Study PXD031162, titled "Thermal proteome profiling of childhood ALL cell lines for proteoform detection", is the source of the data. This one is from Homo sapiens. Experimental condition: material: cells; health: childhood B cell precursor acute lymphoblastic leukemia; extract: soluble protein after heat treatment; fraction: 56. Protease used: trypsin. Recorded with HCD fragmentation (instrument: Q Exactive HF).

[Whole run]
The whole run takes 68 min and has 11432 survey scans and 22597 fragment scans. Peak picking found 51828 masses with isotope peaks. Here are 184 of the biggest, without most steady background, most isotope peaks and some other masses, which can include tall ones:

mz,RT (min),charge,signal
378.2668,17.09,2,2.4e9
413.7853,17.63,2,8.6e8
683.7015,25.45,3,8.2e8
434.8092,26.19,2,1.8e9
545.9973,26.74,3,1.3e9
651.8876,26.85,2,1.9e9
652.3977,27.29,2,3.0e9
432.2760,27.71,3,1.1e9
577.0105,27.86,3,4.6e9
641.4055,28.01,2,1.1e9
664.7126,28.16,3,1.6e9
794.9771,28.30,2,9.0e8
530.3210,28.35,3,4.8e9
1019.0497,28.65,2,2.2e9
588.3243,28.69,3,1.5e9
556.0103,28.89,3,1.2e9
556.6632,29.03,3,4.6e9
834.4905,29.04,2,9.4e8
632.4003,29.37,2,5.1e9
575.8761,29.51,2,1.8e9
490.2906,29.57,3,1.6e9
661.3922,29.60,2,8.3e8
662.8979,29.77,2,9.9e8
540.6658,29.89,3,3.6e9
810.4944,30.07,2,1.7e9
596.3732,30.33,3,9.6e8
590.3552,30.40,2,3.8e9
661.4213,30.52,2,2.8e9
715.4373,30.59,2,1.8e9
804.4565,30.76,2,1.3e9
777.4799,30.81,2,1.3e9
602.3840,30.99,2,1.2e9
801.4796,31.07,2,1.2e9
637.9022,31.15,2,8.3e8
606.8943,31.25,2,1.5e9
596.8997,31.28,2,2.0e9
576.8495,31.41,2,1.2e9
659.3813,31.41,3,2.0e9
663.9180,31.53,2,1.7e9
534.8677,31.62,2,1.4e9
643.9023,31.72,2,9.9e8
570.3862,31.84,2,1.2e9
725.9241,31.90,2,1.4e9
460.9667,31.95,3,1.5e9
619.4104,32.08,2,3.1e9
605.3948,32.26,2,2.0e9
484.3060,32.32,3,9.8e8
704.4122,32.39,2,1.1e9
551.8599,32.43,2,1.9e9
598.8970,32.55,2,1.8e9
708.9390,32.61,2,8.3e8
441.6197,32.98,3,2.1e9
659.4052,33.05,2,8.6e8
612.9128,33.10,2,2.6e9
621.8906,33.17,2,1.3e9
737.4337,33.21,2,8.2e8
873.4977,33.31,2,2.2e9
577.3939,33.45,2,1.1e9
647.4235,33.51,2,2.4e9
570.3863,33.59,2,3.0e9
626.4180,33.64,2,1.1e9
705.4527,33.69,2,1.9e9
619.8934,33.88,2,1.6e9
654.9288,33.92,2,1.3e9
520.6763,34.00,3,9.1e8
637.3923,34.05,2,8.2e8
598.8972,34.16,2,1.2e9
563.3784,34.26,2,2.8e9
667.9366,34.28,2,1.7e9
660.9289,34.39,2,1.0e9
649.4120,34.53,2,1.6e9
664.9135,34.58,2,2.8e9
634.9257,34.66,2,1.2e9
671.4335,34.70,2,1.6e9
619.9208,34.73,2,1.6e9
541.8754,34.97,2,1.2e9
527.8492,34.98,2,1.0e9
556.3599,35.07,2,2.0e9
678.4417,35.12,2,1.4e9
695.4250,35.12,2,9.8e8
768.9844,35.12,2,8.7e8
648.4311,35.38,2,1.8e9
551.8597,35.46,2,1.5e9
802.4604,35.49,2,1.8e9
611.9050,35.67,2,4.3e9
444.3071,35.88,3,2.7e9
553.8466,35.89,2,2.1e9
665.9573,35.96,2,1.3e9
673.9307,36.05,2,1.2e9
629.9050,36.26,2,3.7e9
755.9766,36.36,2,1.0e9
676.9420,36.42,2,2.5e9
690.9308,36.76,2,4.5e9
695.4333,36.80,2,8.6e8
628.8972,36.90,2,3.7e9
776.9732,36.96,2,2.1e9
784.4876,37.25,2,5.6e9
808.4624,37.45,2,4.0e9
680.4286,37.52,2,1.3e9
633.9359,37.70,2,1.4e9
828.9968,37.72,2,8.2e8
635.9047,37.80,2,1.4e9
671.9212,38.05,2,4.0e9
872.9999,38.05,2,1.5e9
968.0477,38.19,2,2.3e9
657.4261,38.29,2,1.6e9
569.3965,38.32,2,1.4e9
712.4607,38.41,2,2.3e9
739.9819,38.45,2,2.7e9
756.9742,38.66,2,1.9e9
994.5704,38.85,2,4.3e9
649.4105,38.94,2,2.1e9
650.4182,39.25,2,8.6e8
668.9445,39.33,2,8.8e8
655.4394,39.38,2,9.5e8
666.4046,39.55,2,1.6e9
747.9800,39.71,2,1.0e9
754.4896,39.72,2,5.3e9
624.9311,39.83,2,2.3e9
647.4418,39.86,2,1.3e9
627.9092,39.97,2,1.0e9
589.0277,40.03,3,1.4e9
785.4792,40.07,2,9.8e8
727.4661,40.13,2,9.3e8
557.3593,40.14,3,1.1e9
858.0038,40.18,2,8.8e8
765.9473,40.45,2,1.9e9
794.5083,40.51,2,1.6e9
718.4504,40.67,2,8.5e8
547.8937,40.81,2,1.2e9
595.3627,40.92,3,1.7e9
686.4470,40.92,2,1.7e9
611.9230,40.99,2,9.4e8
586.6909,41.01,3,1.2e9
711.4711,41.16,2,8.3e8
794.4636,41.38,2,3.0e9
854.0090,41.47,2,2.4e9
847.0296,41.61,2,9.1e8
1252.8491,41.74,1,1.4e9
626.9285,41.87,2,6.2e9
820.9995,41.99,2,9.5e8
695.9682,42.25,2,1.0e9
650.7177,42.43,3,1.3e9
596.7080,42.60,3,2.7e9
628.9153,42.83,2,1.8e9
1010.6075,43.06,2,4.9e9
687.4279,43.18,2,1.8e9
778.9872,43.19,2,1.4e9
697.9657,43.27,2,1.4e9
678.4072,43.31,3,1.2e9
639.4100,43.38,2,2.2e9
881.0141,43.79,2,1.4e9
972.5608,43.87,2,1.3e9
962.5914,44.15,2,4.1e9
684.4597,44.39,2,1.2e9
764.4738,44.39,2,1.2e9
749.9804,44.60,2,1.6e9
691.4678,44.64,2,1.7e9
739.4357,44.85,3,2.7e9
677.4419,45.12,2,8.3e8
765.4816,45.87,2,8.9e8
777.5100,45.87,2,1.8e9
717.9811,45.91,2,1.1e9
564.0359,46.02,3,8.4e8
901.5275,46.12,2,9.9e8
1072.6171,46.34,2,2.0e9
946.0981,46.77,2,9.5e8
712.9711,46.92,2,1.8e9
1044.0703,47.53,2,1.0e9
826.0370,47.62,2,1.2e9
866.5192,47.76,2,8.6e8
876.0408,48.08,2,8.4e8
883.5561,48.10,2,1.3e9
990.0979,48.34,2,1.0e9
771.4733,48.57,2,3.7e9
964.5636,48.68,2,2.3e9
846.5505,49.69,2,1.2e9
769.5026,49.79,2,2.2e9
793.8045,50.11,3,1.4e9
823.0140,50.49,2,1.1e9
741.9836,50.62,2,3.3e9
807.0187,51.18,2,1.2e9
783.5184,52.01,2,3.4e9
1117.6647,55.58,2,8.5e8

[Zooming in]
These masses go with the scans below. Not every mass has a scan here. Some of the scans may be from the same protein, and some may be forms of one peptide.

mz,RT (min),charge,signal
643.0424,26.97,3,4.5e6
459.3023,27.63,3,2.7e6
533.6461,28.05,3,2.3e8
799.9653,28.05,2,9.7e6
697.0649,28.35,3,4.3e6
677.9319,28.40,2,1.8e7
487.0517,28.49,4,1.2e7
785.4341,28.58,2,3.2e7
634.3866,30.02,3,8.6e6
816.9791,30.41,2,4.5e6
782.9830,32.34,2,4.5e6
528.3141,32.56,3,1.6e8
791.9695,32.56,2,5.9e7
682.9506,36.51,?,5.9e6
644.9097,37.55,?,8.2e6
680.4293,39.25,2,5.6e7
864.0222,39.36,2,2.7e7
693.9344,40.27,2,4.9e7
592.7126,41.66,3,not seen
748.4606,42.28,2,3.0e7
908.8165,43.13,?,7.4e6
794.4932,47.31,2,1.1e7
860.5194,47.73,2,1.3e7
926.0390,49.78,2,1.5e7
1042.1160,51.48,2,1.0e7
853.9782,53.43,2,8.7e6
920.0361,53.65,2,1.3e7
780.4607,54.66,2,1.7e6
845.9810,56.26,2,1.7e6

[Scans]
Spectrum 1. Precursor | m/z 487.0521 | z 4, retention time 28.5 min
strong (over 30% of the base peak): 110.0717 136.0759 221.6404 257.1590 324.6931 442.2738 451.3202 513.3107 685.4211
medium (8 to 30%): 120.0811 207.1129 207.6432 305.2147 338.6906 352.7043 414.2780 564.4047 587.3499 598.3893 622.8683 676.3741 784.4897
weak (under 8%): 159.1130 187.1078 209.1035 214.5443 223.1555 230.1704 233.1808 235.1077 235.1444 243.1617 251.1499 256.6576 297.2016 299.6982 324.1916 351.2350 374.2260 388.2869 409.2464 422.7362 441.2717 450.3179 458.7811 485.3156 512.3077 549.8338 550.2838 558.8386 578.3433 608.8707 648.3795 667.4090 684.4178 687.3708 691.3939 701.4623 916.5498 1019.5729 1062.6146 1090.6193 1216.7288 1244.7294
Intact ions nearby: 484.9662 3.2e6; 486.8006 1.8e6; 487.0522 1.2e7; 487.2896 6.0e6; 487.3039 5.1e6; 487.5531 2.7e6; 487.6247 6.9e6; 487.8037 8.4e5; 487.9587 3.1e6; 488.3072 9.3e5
Proposed peptide: (tmtpro)-RQDIVLSGAHIK(tmtpro) [very strong]
Protein: Kinesin-like protein KIF1B (KIF1B, O60333)
Marked peaks: imm H at 110.0717; y1 at 451.3202; b8^2 at 587.3499; y2 at 564.4047; b9^2 at 622.8683; b3^2 at 352.7043; tag ion at 305.2147; b8-18^2 at 578.3433; b7^2 at 558.8386; b5^2 at 458.7811; b4^2 at 409.2464; b3-17 at 687.3708; y3^2 at 351.2350; b9 at 1244.7294; a9 at 1216.7288; b7-18^2 at 549.8338; b5 at 916.5498; int. DIVL at 441.2717; y3 at 701.4623; b10^2 at 691.3939

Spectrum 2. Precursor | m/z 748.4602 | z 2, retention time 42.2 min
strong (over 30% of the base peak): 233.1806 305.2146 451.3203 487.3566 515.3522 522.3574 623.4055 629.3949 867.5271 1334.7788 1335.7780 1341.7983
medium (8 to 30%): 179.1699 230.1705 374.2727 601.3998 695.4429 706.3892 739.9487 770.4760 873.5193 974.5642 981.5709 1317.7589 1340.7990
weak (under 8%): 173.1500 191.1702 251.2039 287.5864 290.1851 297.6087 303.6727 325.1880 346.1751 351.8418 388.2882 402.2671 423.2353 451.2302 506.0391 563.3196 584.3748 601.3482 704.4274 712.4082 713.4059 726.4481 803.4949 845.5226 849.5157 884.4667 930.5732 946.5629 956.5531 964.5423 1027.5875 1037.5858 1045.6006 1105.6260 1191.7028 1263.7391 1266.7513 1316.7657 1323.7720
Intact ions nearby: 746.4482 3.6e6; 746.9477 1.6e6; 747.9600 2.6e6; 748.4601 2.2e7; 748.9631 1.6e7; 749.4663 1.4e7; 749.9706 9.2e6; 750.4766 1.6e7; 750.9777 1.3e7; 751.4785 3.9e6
Proposed peptide: (tmtpro)-PLNPFTAK(tmtpro) [strong]
Marked peaks: b3 at 629.3949; y5 at 867.5271; tag ion at 305.2146; b2 at 515.3522; y1 at 451.3203; y3 at 623.4055; y2 at 522.3574; a2 at 487.3566; y6 at 981.5709; a3 at 601.3998; b5 at 873.5193; b6 at 974.5642; y4 at 770.4760; precursor-17^2 at 739.9487; a1 at 374.2727; a5 at 845.5226; y5-18 at 849.5157; b4 at 726.4481; b7 at 1045.6006; b7-18 at 1027.5875; b1 at 402.2671; y6-17 at 964.5423; b6-18 at 956.5531; a6 at 946.5629; int. PFT at 346.1751; int. LNP at 325.1880

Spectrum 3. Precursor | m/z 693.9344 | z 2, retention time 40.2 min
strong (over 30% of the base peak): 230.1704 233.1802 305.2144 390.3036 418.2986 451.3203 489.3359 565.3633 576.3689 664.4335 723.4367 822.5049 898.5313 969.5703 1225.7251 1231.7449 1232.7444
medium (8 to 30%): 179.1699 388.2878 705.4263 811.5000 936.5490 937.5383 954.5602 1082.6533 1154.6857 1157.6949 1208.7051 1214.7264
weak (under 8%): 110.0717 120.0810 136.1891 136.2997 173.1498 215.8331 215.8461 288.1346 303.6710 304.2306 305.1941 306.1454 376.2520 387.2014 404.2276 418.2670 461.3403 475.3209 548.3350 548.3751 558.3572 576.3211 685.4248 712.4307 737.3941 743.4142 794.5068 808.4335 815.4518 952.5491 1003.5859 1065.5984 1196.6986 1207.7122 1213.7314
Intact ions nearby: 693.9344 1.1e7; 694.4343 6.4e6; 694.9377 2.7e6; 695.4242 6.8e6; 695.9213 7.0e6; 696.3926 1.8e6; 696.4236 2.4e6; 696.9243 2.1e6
Proposed peptide: (tmtpro)-IASFVNK(tmtpro) [very strong]
Protein: Engulfment and cell motility protein 1 (ELMO1, Q92556)
Marked peaks: b1 at 418.2986; tag ion at 305.2144; y2 at 565.3633; a1 at 390.3036; b2 at 489.3359; b5 at 822.5049; y1 at 451.3203; b3 at 576.3689; y6 at 969.5703; b4 at 723.4367; y5 at 898.5313; y3 at 664.4335; b6 at 936.5490; y4 at 811.5000; b4-18 at 705.4263; b3-18 at 558.3572; y2-17 at 548.3350; a5 at 794.5068; a3 at 548.3751; int. ASF at 306.1454; int. ASF-18 at 288.1346; a2 at 461.3403; imm F at 120.0810; precursor-17^2 at 685.4248; y6-17 at 952.5491

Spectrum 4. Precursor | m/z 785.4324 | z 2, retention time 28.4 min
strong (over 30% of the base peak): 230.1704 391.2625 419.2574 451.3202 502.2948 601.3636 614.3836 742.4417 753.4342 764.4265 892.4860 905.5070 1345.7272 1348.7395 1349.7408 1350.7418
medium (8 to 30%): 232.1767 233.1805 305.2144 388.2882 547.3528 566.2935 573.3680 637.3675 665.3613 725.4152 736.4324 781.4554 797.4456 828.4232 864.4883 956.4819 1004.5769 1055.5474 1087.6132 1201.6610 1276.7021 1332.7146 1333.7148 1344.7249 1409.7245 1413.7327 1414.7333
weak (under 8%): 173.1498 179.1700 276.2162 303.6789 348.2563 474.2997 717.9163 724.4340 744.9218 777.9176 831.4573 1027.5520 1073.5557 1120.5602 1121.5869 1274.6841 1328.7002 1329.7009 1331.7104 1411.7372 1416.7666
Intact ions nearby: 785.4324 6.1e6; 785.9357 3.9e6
Proposed peptide: (tmtpro)-NM(ox)VYQYK(tmtpro) [very strong]
Protein: Proteasome subunit beta type-5 (PSMB5, P28074)
Marked peaks: precursor-64^2 at 753.4342; y1 at 451.3202; y2 at 614.3836; y4 at 905.5070; b1 at 419.2574; b5-64 at 892.4860; b3-64 at 601.3636; b4-64 at 764.4265; y3 at 742.4417; b2-64 at 502.2948; a1 at 391.2625; tag ion at 305.2144; b6-64 at 1055.5474; b3 at 665.3613; b2 at 566.2935; b5 at 956.4819; y5 at 1004.5769; y6-64 at 1087.6132; y3-17 at 725.4152; a3 at 637.3675; b4 at 828.4232; y3-18 at 724.4340

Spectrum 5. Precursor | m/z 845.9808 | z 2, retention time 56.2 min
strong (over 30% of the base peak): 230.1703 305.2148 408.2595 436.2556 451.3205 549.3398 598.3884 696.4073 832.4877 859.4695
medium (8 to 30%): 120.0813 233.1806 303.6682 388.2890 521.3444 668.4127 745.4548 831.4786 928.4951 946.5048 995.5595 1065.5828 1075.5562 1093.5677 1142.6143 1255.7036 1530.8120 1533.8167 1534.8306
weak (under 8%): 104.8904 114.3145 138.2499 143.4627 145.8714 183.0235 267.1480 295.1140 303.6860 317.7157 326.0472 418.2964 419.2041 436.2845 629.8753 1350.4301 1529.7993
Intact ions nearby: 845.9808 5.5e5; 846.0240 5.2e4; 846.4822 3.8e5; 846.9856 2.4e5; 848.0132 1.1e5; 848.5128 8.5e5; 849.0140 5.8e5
Proposed peptide: (tmtpro)-MLFYSFFK(tmtpro) [very strong]
Protein: U6 snRNA-associated Sm-like protein LSm2 (LSM2, Q9Y333)
Marked peaks: b1 at 436.2556; b2 at 549.3398; b3 at 696.4073; y1 at 451.3205; y2 at 598.3884; tag ion at 305.2148; y4 at 832.4877; b4 at 859.4695; a1 at 408.2595; y3 at 745.4548; b5 at 946.5048; y5 at 995.5595; b5-18 at 928.4951; a3 at 668.4127; a4 at 831.4786; y6 at 1142.6143; a2 at 521.3444; b6 at 1093.5677; y7 at 1255.7036; b6-18 at 1075.5562; imm F at 120.0813; a6 at 1065.5828

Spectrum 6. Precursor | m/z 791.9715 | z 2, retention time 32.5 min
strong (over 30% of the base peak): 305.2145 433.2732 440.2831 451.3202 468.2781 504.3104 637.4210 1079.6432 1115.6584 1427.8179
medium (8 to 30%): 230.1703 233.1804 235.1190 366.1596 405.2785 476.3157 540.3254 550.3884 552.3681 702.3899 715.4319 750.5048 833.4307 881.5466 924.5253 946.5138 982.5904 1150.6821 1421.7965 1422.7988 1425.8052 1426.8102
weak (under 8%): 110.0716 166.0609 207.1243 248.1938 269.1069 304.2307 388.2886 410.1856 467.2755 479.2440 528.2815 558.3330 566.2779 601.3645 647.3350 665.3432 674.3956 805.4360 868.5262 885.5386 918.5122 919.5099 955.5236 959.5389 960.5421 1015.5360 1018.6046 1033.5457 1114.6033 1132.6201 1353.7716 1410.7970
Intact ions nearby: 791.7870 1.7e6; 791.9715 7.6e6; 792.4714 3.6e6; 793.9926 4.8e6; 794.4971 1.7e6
Proposed peptide: (tmtpro)-YPHMLSVK(tmtpro) [very strong]
Protein: U6 snRNA-associated Sm-like protein LSm2 (LSM2, Q9Y333)
Marked peaks: b1 at 468.2781; y1 at 451.3202; y7 at 1115.6584; a1 at 440.2831; tag ion at 305.2145; y3 at 637.4210; y4 at 750.5048; int. PH at 235.1190; y5 at 881.5466; b3 at 702.3899; b4 at 833.4307; y2 at 550.3884; b5 at 946.5138; int. PHM at 366.1596; y6 at 1018.6046; a4 at 805.4360; int. PHML at 479.2440; a3 at 674.3956; b6 at 1033.5457; b6-18 at 1015.5360; int. PHMLSV at 665.3432; b7 at 1132.6201; int. HM at 269.1069; int. PH-28 at 207.1243; int. PHMLS at 566.2779; imm H at 110.0716; y7^2 at 558.3330; b7-18 at 1114.6033

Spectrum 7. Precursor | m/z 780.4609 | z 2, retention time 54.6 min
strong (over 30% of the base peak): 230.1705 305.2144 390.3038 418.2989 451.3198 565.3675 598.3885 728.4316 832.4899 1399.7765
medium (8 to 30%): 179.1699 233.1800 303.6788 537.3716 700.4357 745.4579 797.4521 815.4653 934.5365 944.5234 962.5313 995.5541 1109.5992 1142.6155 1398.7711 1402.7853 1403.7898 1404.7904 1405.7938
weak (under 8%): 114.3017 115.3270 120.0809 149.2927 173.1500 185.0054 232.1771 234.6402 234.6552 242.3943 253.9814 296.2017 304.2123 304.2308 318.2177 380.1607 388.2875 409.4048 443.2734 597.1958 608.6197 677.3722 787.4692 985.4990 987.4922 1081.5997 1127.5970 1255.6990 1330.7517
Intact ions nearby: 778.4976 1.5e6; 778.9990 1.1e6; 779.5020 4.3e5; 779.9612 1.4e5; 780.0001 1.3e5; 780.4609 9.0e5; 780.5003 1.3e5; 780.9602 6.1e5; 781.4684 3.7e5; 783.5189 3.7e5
Against scan 5, this peptide measures about 131.04 Da lighter. The peaks in common include scan 5's y1, y2, y3, y4, y5 and y6. Shifted by that mass: that scan's b2 to 418.2989 (b1 here), b3 to 565.3675 (b2 here), b4 to 728.4316 (b3 here), b5 to 815.4653 (b4 here), b6 to 962.5313 (b5 here).
Proposed peptide: (tmtpro)-LFYSFFK(tmtpro) [very strong]
Protein: U6 snRNA-associated Sm-like protein LSm2 (LSM2, Q9Y333)
Marked peaks: b1 at 418.2989; y1 at 451.3198; tag ion at 305.2144; b2 at 565.3675; y2 at 598.3885; a1 at 390.3038; y4 at 832.4899; b3 at 728.4316; b4 at 815.4653; y6 at 1142.6155; y3 at 745.4579; b5 at 962.5313; y5 at 995.5541; b5-18 at 944.5234; a5 at 934.5365; a3 at 700.4357; b4-18 at 797.4521; b6 at 1109.5992; a2 at 537.3716; a6 at 1081.5997; imm F at 120.0809; a4 at 787.4692

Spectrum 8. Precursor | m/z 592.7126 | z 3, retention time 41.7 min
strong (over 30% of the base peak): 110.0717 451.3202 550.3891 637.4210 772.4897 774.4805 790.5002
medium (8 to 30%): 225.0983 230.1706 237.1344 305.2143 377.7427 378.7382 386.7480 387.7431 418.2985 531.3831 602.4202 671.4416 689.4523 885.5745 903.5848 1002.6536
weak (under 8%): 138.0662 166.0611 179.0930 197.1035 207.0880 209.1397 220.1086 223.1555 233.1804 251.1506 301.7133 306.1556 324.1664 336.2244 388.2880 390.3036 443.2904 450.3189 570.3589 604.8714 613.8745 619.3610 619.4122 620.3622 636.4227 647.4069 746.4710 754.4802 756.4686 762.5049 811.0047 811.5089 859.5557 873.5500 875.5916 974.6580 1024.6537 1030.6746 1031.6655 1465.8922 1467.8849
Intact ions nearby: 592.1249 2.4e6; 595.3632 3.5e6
Proposed peptide: (tmtpro)-LLASTLVHSVK(tmtpro) [very strong]
Protein: Bcl-2-associated transcription factor 1 (BCLAF1, Q9NYF8)
Marked peaks: imm H at 110.0717; y3 at 637.4210; y1 at 451.3202; b5 at 790.5002; b5-18 at 772.4897; y2 at 550.3891; y4 at 774.4805; b6 at 903.5848; b1 at 418.2985; b2 at 531.3831; b3 at 602.4202; b7 at 1002.6536; b6-18 at 885.5745; b4 at 689.4523; y4^2 at 387.7431; y4-18^2 at 378.7382; b4-18 at 671.4416; int. HS at 225.0983; tag ion at 305.2143; int. VH at 237.1344; y5 at 873.5500; y4-18 at 756.4686; a1 at 390.3036; a6 at 875.5916; a5 at 762.5049; int. VHS at 324.1664; y3-18 at 619.4122; int. VHS-18 at 306.1556; b9-18^2 at 604.8714; b8^2 at 570.3589; int. HS-18 at 207.0880; b9^2 at 613.8745; int. VH-28 at 209.1397; a7 at 974.6580; int. HS-28 at 197.1035

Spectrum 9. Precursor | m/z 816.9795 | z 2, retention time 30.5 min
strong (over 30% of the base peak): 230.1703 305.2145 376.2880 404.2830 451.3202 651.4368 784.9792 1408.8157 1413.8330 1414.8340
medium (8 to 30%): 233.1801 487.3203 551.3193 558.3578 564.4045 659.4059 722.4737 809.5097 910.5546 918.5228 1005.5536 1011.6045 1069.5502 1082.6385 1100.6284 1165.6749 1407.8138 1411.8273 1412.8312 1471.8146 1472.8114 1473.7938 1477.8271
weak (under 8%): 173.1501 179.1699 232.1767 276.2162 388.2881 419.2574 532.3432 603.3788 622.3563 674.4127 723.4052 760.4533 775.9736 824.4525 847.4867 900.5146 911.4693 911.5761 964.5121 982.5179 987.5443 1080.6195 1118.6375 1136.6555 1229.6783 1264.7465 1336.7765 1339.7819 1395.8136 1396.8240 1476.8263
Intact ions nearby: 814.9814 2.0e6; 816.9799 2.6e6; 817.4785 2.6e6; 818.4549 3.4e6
Proposed peptide: (tmtpro)-VM(ox)ATTSASLK(tmtpro) [very strong]
Protein: CAP-Gly domain-containing linker protein 1 (CLIP1, P30622)
Marked peaks: precursor-64^2 at 784.9792; a1 at 376.2880; b1 at 404.2830; y1 at 451.3202; tag ion at 305.2145; y3 at 651.4368; y9-64 at 1165.6749; y5 at 809.5097; y6 at 910.5546; y2 at 564.4045; y4 at 722.4737; b8-64 at 1005.5536; b2-64 at 487.3203; y8 at 1082.6385; y7 at 1011.6045; b4-64 at 659.4059; b2 at 551.3193; b3-64 at 558.3578; b7-64 at 918.5228; b8 at 1069.5502; b5-64 at 760.4533; b6-64 at 847.4867; b4 at 723.4052; b3 at 622.3563; b9-64 at 1118.6375; b5 at 824.4525; b7-18 at 964.5121; b7 at 982.5179; y9 at 1229.6783

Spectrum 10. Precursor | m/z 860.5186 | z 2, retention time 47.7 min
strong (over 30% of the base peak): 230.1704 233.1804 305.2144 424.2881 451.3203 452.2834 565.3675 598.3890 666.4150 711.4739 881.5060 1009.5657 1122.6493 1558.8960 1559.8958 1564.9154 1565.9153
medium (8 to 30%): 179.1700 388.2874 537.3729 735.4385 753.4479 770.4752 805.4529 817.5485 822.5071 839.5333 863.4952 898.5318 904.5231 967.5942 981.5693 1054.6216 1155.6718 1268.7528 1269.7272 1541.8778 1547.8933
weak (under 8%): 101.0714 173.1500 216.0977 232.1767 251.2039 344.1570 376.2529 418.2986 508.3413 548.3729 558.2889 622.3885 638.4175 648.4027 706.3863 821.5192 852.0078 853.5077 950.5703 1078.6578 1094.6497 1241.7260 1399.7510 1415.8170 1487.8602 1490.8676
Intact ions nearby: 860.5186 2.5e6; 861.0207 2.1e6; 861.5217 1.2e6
Proposed peptide: (tmtpro)-FLTSQQLFK(tmtpro) [very strong]
Protein: Brefeldin A-inhibited guanine nucleotide-exchange protein 1 (ARFGEF1, Q9Y6D6)
Marked peaks: b1 at 452.2834; y1 at 451.3203; y2 at 598.3890; b2 at 565.3675; b6 at 1009.5657; tag ion at 305.2144; y3 at 711.4739; b3 at 666.4150; b7 at 1122.6493; a1 at 424.2881; b5 at 881.5060; y6 at 1054.6216; b8 at 1269.7272; y7 at 1155.6718; b4 at 753.4479; y4 at 839.5333; y8 at 1268.7528; b5-18 at 863.4952; y4-17 at 822.5071; a2 at 537.3729; a6 at 981.5693; y5 at 967.5942; b4-18 at 735.4385; b3-18 at 648.4027; y5-17 at 950.5703; a5 at 853.5077; a7 at 1094.6497; y4-18 at 821.5192; precursor-17^2 at 852.0078; a8 at 1241.7260; imm Q at 101.0714; int. SQQ at 344.1570; a3 at 638.4175; int. SQ at 216.0977

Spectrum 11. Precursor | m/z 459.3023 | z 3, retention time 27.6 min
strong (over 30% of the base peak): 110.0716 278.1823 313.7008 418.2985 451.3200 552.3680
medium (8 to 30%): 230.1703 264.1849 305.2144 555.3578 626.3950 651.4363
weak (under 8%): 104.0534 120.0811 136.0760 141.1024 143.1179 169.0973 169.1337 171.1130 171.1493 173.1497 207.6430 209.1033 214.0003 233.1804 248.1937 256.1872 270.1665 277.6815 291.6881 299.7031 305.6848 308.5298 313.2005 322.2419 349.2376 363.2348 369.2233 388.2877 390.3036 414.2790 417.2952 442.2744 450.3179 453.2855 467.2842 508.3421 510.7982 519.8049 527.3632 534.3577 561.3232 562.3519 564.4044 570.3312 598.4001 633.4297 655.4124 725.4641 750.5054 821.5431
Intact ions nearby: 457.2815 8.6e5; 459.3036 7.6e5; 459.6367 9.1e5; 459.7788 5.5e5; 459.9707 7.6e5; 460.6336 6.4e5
Proposed peptide: (tmtpro)-LHAVVTK(tmtpro) [very strong]
Protein: Tyrosine-protein kinase HCK (HCK, P08631)
Marked peaks: b2^2 at 278.1823; b1 at 418.2985; imm H at 110.0716; b3^2 at 313.7008; y2 at 552.3680; y1 at 451.3200; y3 at 651.4363; b2 at 555.3578; tag ion at 305.2144; b3 at 626.3950; a1 at 390.3036; b4^2 at 363.2348; y4 at 750.5054; int. AV-28 at 143.1179; a2 at 527.3632; int. AV at 171.1130; b4 at 725.4641; int. HA at 209.1033; a3 at 598.4001; y2-18 at 534.3577; y5 at 821.5431; y3-18 at 633.4297

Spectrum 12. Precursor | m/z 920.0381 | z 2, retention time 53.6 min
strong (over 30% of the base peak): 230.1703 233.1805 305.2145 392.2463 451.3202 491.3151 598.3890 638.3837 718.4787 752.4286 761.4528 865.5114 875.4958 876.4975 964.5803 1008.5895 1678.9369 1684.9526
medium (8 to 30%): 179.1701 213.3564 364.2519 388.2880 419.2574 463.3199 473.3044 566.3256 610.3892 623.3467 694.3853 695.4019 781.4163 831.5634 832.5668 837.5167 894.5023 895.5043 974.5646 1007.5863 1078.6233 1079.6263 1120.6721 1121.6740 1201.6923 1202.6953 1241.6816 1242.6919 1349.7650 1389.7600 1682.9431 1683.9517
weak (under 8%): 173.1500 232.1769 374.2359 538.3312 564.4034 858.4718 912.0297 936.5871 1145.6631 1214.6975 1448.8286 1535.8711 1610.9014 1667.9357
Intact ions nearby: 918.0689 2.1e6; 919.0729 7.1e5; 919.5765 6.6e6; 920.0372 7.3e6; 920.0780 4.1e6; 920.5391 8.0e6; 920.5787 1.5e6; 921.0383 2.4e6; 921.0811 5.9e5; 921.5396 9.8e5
Proposed peptide: (tmtpro)-SVFGGLVNYFK(tmtpro) [very strong]
Protein: Synaptosomal-associated protein 29 (SNAP29, O95721)
Marked peaks: y1 at 451.3202; b1 at 392.2463; b2 at 491.3151; y2 at 598.3890; b6 at 865.5114; tag ion at 305.2145; b5 at 752.4286; y4+i at 876.4975; y4 at 875.4958; b3 at 638.3837; b7 at 964.5803; y3 at 761.4528; b8+i at 1079.6263; b8 at 1078.6233; a6 at 837.5167; b4 at 695.4019; a2 at 463.3199; y5 at 974.5646; y8+i at 1202.6953; y8 at 1201.6923; a1 at 364.2519; b2-18 at 473.3044; a3 at 610.3892; b9 at 1241.6816; y4-17 at 858.4718; a7 at 936.5871

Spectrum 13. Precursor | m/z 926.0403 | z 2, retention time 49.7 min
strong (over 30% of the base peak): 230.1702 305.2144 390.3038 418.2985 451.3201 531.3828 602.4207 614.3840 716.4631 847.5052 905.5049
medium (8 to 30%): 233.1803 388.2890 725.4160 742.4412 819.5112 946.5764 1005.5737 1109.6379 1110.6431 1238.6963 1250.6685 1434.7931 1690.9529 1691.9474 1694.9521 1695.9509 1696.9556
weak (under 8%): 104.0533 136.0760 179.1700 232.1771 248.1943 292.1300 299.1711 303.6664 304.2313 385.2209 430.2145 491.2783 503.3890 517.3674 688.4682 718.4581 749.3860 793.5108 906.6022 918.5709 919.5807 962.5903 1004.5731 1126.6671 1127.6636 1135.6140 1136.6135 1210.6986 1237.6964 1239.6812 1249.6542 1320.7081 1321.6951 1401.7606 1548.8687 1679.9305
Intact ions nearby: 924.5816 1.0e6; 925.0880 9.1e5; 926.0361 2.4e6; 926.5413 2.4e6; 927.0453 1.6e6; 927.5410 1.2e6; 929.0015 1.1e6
Against scan 4, this peptide measures about 281.22 Da heavier. Recurring here: scan 4's y1, y2, y3, y4 and y5. Moved by the same mass: scan 4's b2 to 847.5052 (b5 here), b3 to 946.5764 (b6 here), b4 to 1109.6379 (b7 here), b5 to 1237.6964 (b8 here).
Proposed peptide: (tmtpro)-LLANMVYQYK(tmtpro) [very strong]
Protein: Proteasome subunit beta type-5 (PSMB5, P28074)
Marked peaks: b1 at 418.2985; y1 at 451.3201; b2 at 531.3828; b4 at 716.4631; b5 at 847.5052; y2 at 614.3840; tag ion at 305.2144; a1 at 390.3038; y4 at 905.5049; b3 at 602.4207; b6 at 946.5764; y3 at 742.4412; b7+i at 1110.6431; b7 at 1109.6379; y3-17 at 725.4160; a5 at 819.5112; a4 at 688.4682; y5 at 1004.5731; b8 at 1237.6964; a2 at 503.3890; imm Y at 136.0760; int. YQ at 292.1300; imm M at 104.0533; y7 at 1249.6542; y6 at 1135.6140; int. LAN at 299.1711; a6 at 918.5709; int. LANM at 430.2145

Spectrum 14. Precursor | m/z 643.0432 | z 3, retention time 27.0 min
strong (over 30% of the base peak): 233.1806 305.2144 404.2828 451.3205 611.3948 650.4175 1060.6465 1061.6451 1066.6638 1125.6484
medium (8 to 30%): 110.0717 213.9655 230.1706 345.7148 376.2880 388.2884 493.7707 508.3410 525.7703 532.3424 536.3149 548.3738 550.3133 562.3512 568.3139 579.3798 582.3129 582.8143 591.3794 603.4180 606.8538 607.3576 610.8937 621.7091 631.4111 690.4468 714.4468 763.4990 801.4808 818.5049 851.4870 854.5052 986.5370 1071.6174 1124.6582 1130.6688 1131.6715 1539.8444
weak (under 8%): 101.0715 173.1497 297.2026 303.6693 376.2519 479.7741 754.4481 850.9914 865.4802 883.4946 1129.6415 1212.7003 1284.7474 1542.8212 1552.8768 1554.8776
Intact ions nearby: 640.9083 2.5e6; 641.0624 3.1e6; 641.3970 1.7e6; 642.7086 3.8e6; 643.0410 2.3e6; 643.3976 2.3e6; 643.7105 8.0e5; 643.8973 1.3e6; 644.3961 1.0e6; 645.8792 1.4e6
Proposed peptide: (tmtpro)-RQEM(ox)ANILAQK(tmtpro) selected as M+1 [very strong]
Protein: Engulfment and cell motility protein 1 (ELMO1, Q92556)
Marked peaks: y1 at 451.3205; y3 at 650.4175; tag ion at 305.2144; b6-64 at 986.5370; b6^2 at 525.7703; y2 at 579.3798; y2-17 at 562.3512; y4 at 763.4990; b7^2+i at 582.8143; b7^2 at 582.3129; b8-64 at 1212.7003; imm Q at 101.0715

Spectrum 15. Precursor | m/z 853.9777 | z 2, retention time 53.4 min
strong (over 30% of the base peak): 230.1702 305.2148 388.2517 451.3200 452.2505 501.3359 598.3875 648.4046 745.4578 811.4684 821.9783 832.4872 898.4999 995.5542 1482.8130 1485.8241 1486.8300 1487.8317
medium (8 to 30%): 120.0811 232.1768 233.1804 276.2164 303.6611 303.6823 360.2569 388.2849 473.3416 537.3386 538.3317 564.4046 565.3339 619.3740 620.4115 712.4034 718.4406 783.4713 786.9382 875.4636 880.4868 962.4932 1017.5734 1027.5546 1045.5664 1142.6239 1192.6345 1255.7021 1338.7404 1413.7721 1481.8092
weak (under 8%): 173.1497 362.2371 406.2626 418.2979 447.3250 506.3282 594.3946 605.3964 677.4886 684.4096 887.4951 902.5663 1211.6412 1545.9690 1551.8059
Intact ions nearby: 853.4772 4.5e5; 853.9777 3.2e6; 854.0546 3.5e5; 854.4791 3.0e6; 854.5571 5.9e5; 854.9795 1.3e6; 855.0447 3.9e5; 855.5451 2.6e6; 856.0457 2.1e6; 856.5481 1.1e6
Compared with scan 5, this peptide measures about 15.99 Da heavier. Shared peaks include scan 5's y1, y2, y3, y4, y5, y6 and y7. Moved by the same mass: that scan's b1 to 452.2505, b2 to 565.3339, b3 to 712.4034, b4 to 875.4636, b5 to 962.4932.
Proposed peptide: (tmtpro)-M(ox)LFYSFFK(tmtpro) [very strong]
Protein: U6 snRNA-associated Sm-like protein LSm2 (LSM2, Q9Y333)
Marked peaks: y1 at 451.3200; b3-64 at 648.4046; precursor-64^2 at 821.9783; y4 at 832.4872; y2 at 598.3875; b1 at 452.2505; tag ion at 305.2148; b4-64 at 811.4684; y3 at 745.4578; b2-64 at 501.3359; y5 at 995.5542; b5-64 at 898.4999; b3 at 712.4034; y6 at 1142.6239; b2 at 565.3339; b7-64 at 1192.6345; y7 at 1255.7021; b6-64 at 1045.5664; b4 at 875.4636; imm F at 120.0811; a2 at 537.3386; b5 at 962.4932; a3 at 684.4096

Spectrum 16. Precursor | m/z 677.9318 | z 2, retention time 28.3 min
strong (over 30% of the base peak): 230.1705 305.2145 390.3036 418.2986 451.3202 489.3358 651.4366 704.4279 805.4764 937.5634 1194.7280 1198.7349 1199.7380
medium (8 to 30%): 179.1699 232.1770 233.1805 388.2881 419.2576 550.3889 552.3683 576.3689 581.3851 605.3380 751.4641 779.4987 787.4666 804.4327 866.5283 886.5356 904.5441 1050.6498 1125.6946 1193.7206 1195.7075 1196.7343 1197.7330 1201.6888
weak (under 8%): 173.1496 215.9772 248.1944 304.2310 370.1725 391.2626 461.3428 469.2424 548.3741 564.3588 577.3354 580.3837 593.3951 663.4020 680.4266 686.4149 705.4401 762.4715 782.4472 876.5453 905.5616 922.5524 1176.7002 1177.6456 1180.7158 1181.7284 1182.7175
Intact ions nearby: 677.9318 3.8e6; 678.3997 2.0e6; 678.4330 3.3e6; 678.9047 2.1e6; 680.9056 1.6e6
Proposed peptide: (tmtpro)-IASQTVK(tmtpro) [very strong]
Protein: Proteasome subunit beta type-5 (PSMB5, P28074)
Marked peaks: y1 at 451.3202; b1 at 418.2986; tag ion at 305.2145; a1 at 390.3036; b2 at 489.3358; y6 at 937.5634; y3 at 651.4366; b5 at 805.4764; b4 at 704.4279; y2 at 550.3889; y5 at 866.5283; b3 at 576.3689; b6 at 904.5441; b6-18 at 886.5356; y4 at 779.4987; b5-18 at 787.4666; b4-18 at 686.4149; a6 at 876.5453; y4-17 at 762.4715; a3 at 548.3741; a2 at 461.3428

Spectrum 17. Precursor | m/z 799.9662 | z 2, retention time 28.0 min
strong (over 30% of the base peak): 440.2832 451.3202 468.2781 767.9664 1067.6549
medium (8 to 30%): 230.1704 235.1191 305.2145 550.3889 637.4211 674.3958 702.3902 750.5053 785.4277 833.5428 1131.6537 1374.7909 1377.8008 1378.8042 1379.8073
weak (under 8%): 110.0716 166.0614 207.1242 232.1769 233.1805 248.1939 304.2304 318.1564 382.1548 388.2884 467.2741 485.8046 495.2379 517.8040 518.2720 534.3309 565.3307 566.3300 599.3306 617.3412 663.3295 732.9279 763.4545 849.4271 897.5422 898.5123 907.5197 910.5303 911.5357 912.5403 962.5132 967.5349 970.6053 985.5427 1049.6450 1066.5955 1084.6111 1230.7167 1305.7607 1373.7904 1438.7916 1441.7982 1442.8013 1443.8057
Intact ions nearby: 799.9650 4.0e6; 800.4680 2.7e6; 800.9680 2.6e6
Compared with scan 6, the neutral mass is about 15.99 Da heavier. Recurring here: scan 6's b1, b3, y1, y2, y3 and y4. Shifted by that mass, divided by the ion's charge: scan 6's b4 to 849.4271, b5 to 962.5132, y5 to 897.5422, y7 to 1131.6537, y7^2 to 566.3300.
Proposed peptide: (tmtpro)-YPHM(ox)LSVK(tmtpro) [very strong]
Protein: U6 snRNA-associated Sm-like protein LSm2 (LSM2, Q9Y333)
Marked peaks: b1 at 468.2781; y7-64 at 1067.6549; a1 at 440.2832; precursor-64^2 at 767.9664; y1 at 451.3202; y3 at 637.4211; y5-64 at 833.5428; tag ion at 305.2145; y4 at 750.5053; int. PH at 235.1191; b3 at 702.3902; a3 at 674.3958; y2 at 550.3889; y7 at 1131.6537; b4-64 at 785.4277; y6-64 at 970.6053; b5-64 at 898.5123; y5 at 897.5422; y7-64^2 at 534.3309; int. PHM(ox) at 382.1548; b6-64 at 985.5427; int. PH-28 at 207.1242; imm H at 110.0716; y7^2 at 566.3300; b7-64 at 1084.6111; y6^2 at 517.8040; y6-64^2 at 485.8046; int. PHM(ox)L at 495.2379; b2 at 565.3307; b4 at 849.4271; b5 at 962.5132

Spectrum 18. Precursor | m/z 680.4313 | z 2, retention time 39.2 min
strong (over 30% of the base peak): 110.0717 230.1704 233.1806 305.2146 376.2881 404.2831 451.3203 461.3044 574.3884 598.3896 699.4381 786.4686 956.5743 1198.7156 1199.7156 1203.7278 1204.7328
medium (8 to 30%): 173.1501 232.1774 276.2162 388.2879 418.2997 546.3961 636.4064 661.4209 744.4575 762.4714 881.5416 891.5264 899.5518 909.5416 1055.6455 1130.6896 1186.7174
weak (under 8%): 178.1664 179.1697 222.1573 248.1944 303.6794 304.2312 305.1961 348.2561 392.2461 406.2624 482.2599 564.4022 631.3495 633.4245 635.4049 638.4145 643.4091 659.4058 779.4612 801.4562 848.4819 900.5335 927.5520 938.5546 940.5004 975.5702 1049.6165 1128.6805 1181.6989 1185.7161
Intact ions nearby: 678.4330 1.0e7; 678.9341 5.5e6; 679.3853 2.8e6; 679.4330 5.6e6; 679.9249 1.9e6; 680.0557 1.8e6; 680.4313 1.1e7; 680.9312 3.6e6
Proposed peptide: (tmtpro)-VGLSTFK(tmtpro) [very strong]
Protein: WD repeat-containing protein 44 (WDR44, Q5JSH3)
Marked peaks: a1 at 376.2881; b1 at 404.2831; y1 at 451.3203; tag ion at 305.2146; y6 at 956.5743; b2 at 461.3044; b3 at 574.3884; y4 at 786.4686; y3 at 699.4381; y2 at 598.3896; b4 at 661.4209; b5 at 762.4714; a3 at 546.3961; b6 at 909.5416; b5-18 at 744.4575; y5 at 899.5518; b6-18 at 891.5264; y5-18 at 881.5416; b4-18 at 643.4091; a4 at 633.4245

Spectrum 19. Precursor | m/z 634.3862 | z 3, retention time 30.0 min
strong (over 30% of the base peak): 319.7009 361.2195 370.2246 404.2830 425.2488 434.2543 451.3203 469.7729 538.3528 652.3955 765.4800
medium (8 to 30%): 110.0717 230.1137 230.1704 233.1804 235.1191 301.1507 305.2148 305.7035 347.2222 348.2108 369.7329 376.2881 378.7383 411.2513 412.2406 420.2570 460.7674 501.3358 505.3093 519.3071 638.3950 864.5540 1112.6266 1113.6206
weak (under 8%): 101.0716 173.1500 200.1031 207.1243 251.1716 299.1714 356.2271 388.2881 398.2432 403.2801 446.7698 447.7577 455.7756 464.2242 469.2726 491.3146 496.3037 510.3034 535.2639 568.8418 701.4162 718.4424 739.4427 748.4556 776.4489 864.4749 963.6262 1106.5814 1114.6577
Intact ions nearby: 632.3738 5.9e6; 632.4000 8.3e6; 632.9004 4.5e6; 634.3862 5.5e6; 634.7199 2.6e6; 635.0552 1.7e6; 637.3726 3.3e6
Proposed peptide: (tmtpro)-VPHTQAVVLNSK(tmtpro) [very strong]
Protein: Phosphatidylinositol 4-kinase beta (PI4KB, Q9UBF8)
Marked peaks: b1 at 404.2830; b6^2 at 469.7729; b5^2 at 434.2543; b5-18^2 at 425.2488; y3 at 652.3955; b4-18^2 at 361.2195; b4^2 at 370.2246; y4 at 765.4800; b3^2 at 319.7009; y2 at 538.3528; y1 at 451.3203; b7^2 at 519.3071; tag ion at 305.2148; b6-18^2 at 460.7674; imm H at 110.0717; b3 at 638.3950; a1 at 376.2881; int. PH at 235.1191; y5 at 864.5540; b2 at 501.3358; int. TQA at 301.1507; int. TQ at 230.1137; int. PHTQA at 535.2639; b7-18^2 at 510.3034; b4 at 739.4427; y4-17 at 748.4556; b8^2 at 568.8418; int. PH-28 at 207.1243; int. QAVV at 398.2432; int. QA at 200.1031; int. QAV at 299.1714; imm Q at 101.0716; int. PHTQ at 464.2242

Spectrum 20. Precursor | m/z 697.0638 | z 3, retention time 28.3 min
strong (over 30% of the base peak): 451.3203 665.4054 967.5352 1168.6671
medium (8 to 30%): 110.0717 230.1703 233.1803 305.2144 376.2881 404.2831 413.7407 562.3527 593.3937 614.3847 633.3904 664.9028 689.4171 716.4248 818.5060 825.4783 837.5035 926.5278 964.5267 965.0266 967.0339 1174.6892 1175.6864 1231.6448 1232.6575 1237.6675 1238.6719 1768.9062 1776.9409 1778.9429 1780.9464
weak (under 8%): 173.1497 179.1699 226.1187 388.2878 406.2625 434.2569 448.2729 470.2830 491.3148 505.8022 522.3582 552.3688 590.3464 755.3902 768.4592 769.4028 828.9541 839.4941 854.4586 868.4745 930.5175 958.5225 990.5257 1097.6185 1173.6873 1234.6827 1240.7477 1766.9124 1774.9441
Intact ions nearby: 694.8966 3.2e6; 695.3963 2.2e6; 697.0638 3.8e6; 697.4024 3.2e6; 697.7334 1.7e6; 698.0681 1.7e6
Proposed peptide: (tmtpro)-PSTVHIAC(cam)TPQAAK(tmtpro) [strong]
Marked peaks: y1 at 451.3203; b5^2 at 413.7407; b4 at 689.4171; imm H at 110.0717; tag ion at 305.2144; y5 at 818.5060; a3 at 562.3527; y3 at 593.3937; b6^2 at 470.2830; y2 at 522.3582; b7^2 at 505.8022; b3 at 590.3464

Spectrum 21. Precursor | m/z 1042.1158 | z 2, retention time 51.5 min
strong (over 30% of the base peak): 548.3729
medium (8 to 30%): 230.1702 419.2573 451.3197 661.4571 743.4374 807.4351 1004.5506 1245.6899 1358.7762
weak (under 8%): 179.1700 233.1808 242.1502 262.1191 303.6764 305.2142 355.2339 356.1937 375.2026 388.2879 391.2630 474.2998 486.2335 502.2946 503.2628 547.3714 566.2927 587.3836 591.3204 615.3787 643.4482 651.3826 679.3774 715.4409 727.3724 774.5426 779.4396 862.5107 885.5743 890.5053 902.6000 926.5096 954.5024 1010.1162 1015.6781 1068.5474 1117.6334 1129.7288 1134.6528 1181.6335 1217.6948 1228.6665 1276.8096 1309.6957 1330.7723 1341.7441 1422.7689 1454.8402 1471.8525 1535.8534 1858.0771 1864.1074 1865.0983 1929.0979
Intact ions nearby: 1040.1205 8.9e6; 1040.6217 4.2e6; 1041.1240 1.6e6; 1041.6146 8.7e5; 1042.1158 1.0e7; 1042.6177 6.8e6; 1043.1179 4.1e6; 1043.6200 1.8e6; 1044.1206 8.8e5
Proposed peptide: (tmtpro)-NM(ox)LQFNLQILPK(tmtpro) [very strong]
Protein: Eukaryotic translation initiation factor 3 subunit D (EIF3D, O15371)
Marked peaks: y2 at 548.3729; y3 at 661.4571; y1 at 451.3197; b4 at 807.4351; b4-64 at 743.4374; b8-64 at 1245.6899; b1 at 419.2573; b9-64 at 1358.7762; b6-64 at 1004.5506; b3 at 679.3774; b3-64 at 615.3787; b2-64 at 502.2946; tag ion at 305.2142; b6 at 1068.5474; b7-64 at 1117.6334; b2 at 566.2927; b10-64 at 1471.8525; b8 at 1309.6957; b5-64 at 890.5053; b7 at 1181.6335; b9 at 1422.7689; y4 at 774.5426; a1 at 391.2630; b5 at 954.5024; precursor-64^2 at 1010.1162; b10 at 1535.8534; int. LQ at 242.1502; a3 at 651.3826; int. FN at 262.1191; y5-17 at 885.5743; y7 at 1129.7288; y6 at 1015.6781; a5 at 926.5096; int. LQI at 355.2339; y5 at 902.6000; int. NLQ at 356.1937; y3-18 at 643.4482; int. LQFN at 503.2628; int. FNL at 375.2026; a4 at 779.4396

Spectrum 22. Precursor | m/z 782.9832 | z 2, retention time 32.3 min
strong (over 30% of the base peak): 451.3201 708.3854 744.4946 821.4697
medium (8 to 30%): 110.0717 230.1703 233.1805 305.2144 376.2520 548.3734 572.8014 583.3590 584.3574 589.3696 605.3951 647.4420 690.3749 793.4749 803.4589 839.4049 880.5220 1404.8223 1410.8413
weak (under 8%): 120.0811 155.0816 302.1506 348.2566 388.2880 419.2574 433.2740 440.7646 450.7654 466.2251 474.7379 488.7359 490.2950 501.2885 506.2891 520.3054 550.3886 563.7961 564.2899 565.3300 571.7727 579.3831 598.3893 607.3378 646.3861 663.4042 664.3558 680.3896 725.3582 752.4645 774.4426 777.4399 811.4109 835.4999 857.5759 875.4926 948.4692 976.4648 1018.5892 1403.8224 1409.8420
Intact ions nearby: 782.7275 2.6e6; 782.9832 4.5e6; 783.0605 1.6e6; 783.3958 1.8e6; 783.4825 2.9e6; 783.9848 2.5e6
Proposed peptide: (tmtpro)-AGSSTLPPVK(tmtpro) [very strong]
Protein: Brefeldin A-inhibited guanine nucleotide-exchange protein 1 (ARFGEF1, Q9Y6D6)
Marked peaks: y4 at 744.4946; y1 at 451.3201; b6 at 821.4697; b5 at 708.3854; y3 at 647.4420; tag ion at 305.2144; b6-18 at 803.4589; b5-18 at 690.3749; b1 at 376.2520; a6 at 793.4749; b4 at 607.3378; b3 at 520.3054; a5 at 680.3896; a1 at 348.2566; y5 at 857.5759; y2 at 550.3886; b2 at 433.2740

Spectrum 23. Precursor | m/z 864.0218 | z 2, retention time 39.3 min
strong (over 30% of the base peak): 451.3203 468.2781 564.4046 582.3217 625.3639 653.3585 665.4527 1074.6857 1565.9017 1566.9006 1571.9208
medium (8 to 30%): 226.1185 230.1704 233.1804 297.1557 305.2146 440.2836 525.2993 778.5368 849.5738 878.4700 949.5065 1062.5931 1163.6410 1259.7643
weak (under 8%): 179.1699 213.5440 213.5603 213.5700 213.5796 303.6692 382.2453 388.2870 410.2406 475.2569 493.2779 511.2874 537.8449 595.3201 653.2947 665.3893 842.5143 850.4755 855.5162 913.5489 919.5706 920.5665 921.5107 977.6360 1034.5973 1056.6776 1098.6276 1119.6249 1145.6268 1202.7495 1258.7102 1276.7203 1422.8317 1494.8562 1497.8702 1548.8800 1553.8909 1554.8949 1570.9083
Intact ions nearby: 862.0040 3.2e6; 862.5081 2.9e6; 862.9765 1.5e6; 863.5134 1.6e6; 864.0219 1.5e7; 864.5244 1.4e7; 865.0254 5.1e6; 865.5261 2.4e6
Proposed peptide: (tmtpro)-YGGAPQALTLK(tmtpro) [very strong]
Protein: AP-2 complex subunit alpha-1 (AP2A1, O95782)
Marked peaks: b4 at 653.3585; y1 at 451.3203; y7 at 1074.6857; b1 at 468.2781; y3 at 665.4527; b3 at 582.3217; a4 at 625.3639; y2 at 564.4046; b7 at 949.5065; tag ion at 305.2146; b8 at 1062.5931; b6 at 878.4700; y4 at 778.5368; a1 at 440.2836; y5 at 849.5738; int. PQ at 226.1185; y10 at 1259.7643; int. APQ at 297.1557; b2 at 525.2993; b9 at 1163.6410; b10 at 1276.7203; b9-18 at 1145.6268; a6 at 850.4755; int. PQAL at 410.2406; a7 at 921.5107; y9 at 1202.7495; b10-18 at 1258.7102; y6 at 977.6360; a8 at 1034.5973; int. PQALT at 511.2874; y7^2 at 537.8449; precursor-17^2 at 855.5162; y7-18 at 1056.6776

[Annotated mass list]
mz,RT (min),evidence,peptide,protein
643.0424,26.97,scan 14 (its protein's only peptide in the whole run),(tmtpro)-RQEM(ox)ANILAQK(tmtpro) selected as M+1,ELMO1 (rests on one peptide)
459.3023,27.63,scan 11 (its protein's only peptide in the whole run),(tmtpro)-LHAVVTK(tmtpro),HCK (rests on one peptide)
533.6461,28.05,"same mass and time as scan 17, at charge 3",(tmtpro)-YPHM(ox)LSVK(tmtpro),LSM2
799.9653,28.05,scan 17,(tmtpro)-YPHM(ox)LSVK(tmtpro),LSM2
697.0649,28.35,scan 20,(tmtpro)-PSTVHIAC(cam)TPQAAK(tmtpro),-
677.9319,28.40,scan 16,(tmtpro)-IASQTVK(tmtpro),PSMB5
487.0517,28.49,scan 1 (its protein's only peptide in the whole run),(tmtpro)-RQDIVLSGAHIK(tmtpro),KIF1B (rests on one peptide)
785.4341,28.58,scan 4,(tmtpro)-NM(ox)VYQYK(tmtpro),PSMB5
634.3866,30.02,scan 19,(tmtpro)-VPHTQAVVLNSK(tmtpro),PI4KB
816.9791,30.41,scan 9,(tmtpro)-VM(ox)ATTSASLK(tmtpro),CLIP1
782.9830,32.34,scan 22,(tmtpro)-AGSSTLPPVK(tmtpro),ARFGEF1
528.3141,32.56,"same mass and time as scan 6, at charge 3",(tmtpro)-YPHMLSVK(tmtpro),LSM2
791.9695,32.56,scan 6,(tmtpro)-YPHMLSVK(tmtpro),LSM2
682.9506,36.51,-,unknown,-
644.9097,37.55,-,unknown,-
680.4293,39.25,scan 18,(tmtpro)-VGLSTFK(tmtpro),WDR44
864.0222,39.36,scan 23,(tmtpro)-YGGAPQALTLK(tmtpro),AP2A1
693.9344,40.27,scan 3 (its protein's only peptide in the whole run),(tmtpro)-IASFVNK(tmtpro),ELMO1 (rests on one peptide)
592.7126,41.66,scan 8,(tmtpro)-LLASTLVHSVK(tmtpro),BCLAF1
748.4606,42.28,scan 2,(tmtpro)-PLNPFTAK(tmtpro),-
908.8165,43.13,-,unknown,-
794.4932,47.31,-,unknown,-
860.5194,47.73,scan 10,(tmtpro)-FLTSQQLFK(tmtpro),ARFGEF1
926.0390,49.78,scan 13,(tmtpro)-LLANMVYQYK(tmtpro),PSMB5
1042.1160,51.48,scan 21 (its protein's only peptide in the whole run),(tmtpro)-NM(ox)LQFNLQILPK(tmtpro),EIF3D (rests on one peptide)
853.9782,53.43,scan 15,(tmtpro)-M(ox)LFYSFFK(tmtpro),LSM2
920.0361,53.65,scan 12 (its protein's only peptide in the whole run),(tmtpro)-SVFGGLVNYFK(tmtpro),SNAP29 (rests on one peptide)
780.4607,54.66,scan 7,(tmtpro)-LFYSFFK(tmtpro),LSM2
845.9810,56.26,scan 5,(tmtpro)-MLFYSFFK(tmtpro),LSM2

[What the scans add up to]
- Scans 3 and 14: 2 peptides of Engulfment and cell motility protein 1 (ELMO1, Q92556). These scans cover residues 184-190 and 259-269 of its 727 residues.
- Scans 4, 13 and 16: 3 peptides of Proteasome subunit beta type-5 (PSMB5, P28074). These scans cover residues 85-91 and 141-150 of its 263 residues.
- Scans 5, 6, 7, 15 and 17: 3 peptides of U6 snRNA-associated Sm-like protein LSm2 (LSM2, Q9Y333). These scans cover residues 1-8 and 51-58 of its 95 residues.
- Scans 10 and 22: 2 peptides of Brefeldin A-inhibited guanine nucleotide-exchange protein 1 (ARFGEF1, Q9Y6D6). These scans cover residues 60-69 and 1673-1681 of its 1849 residues.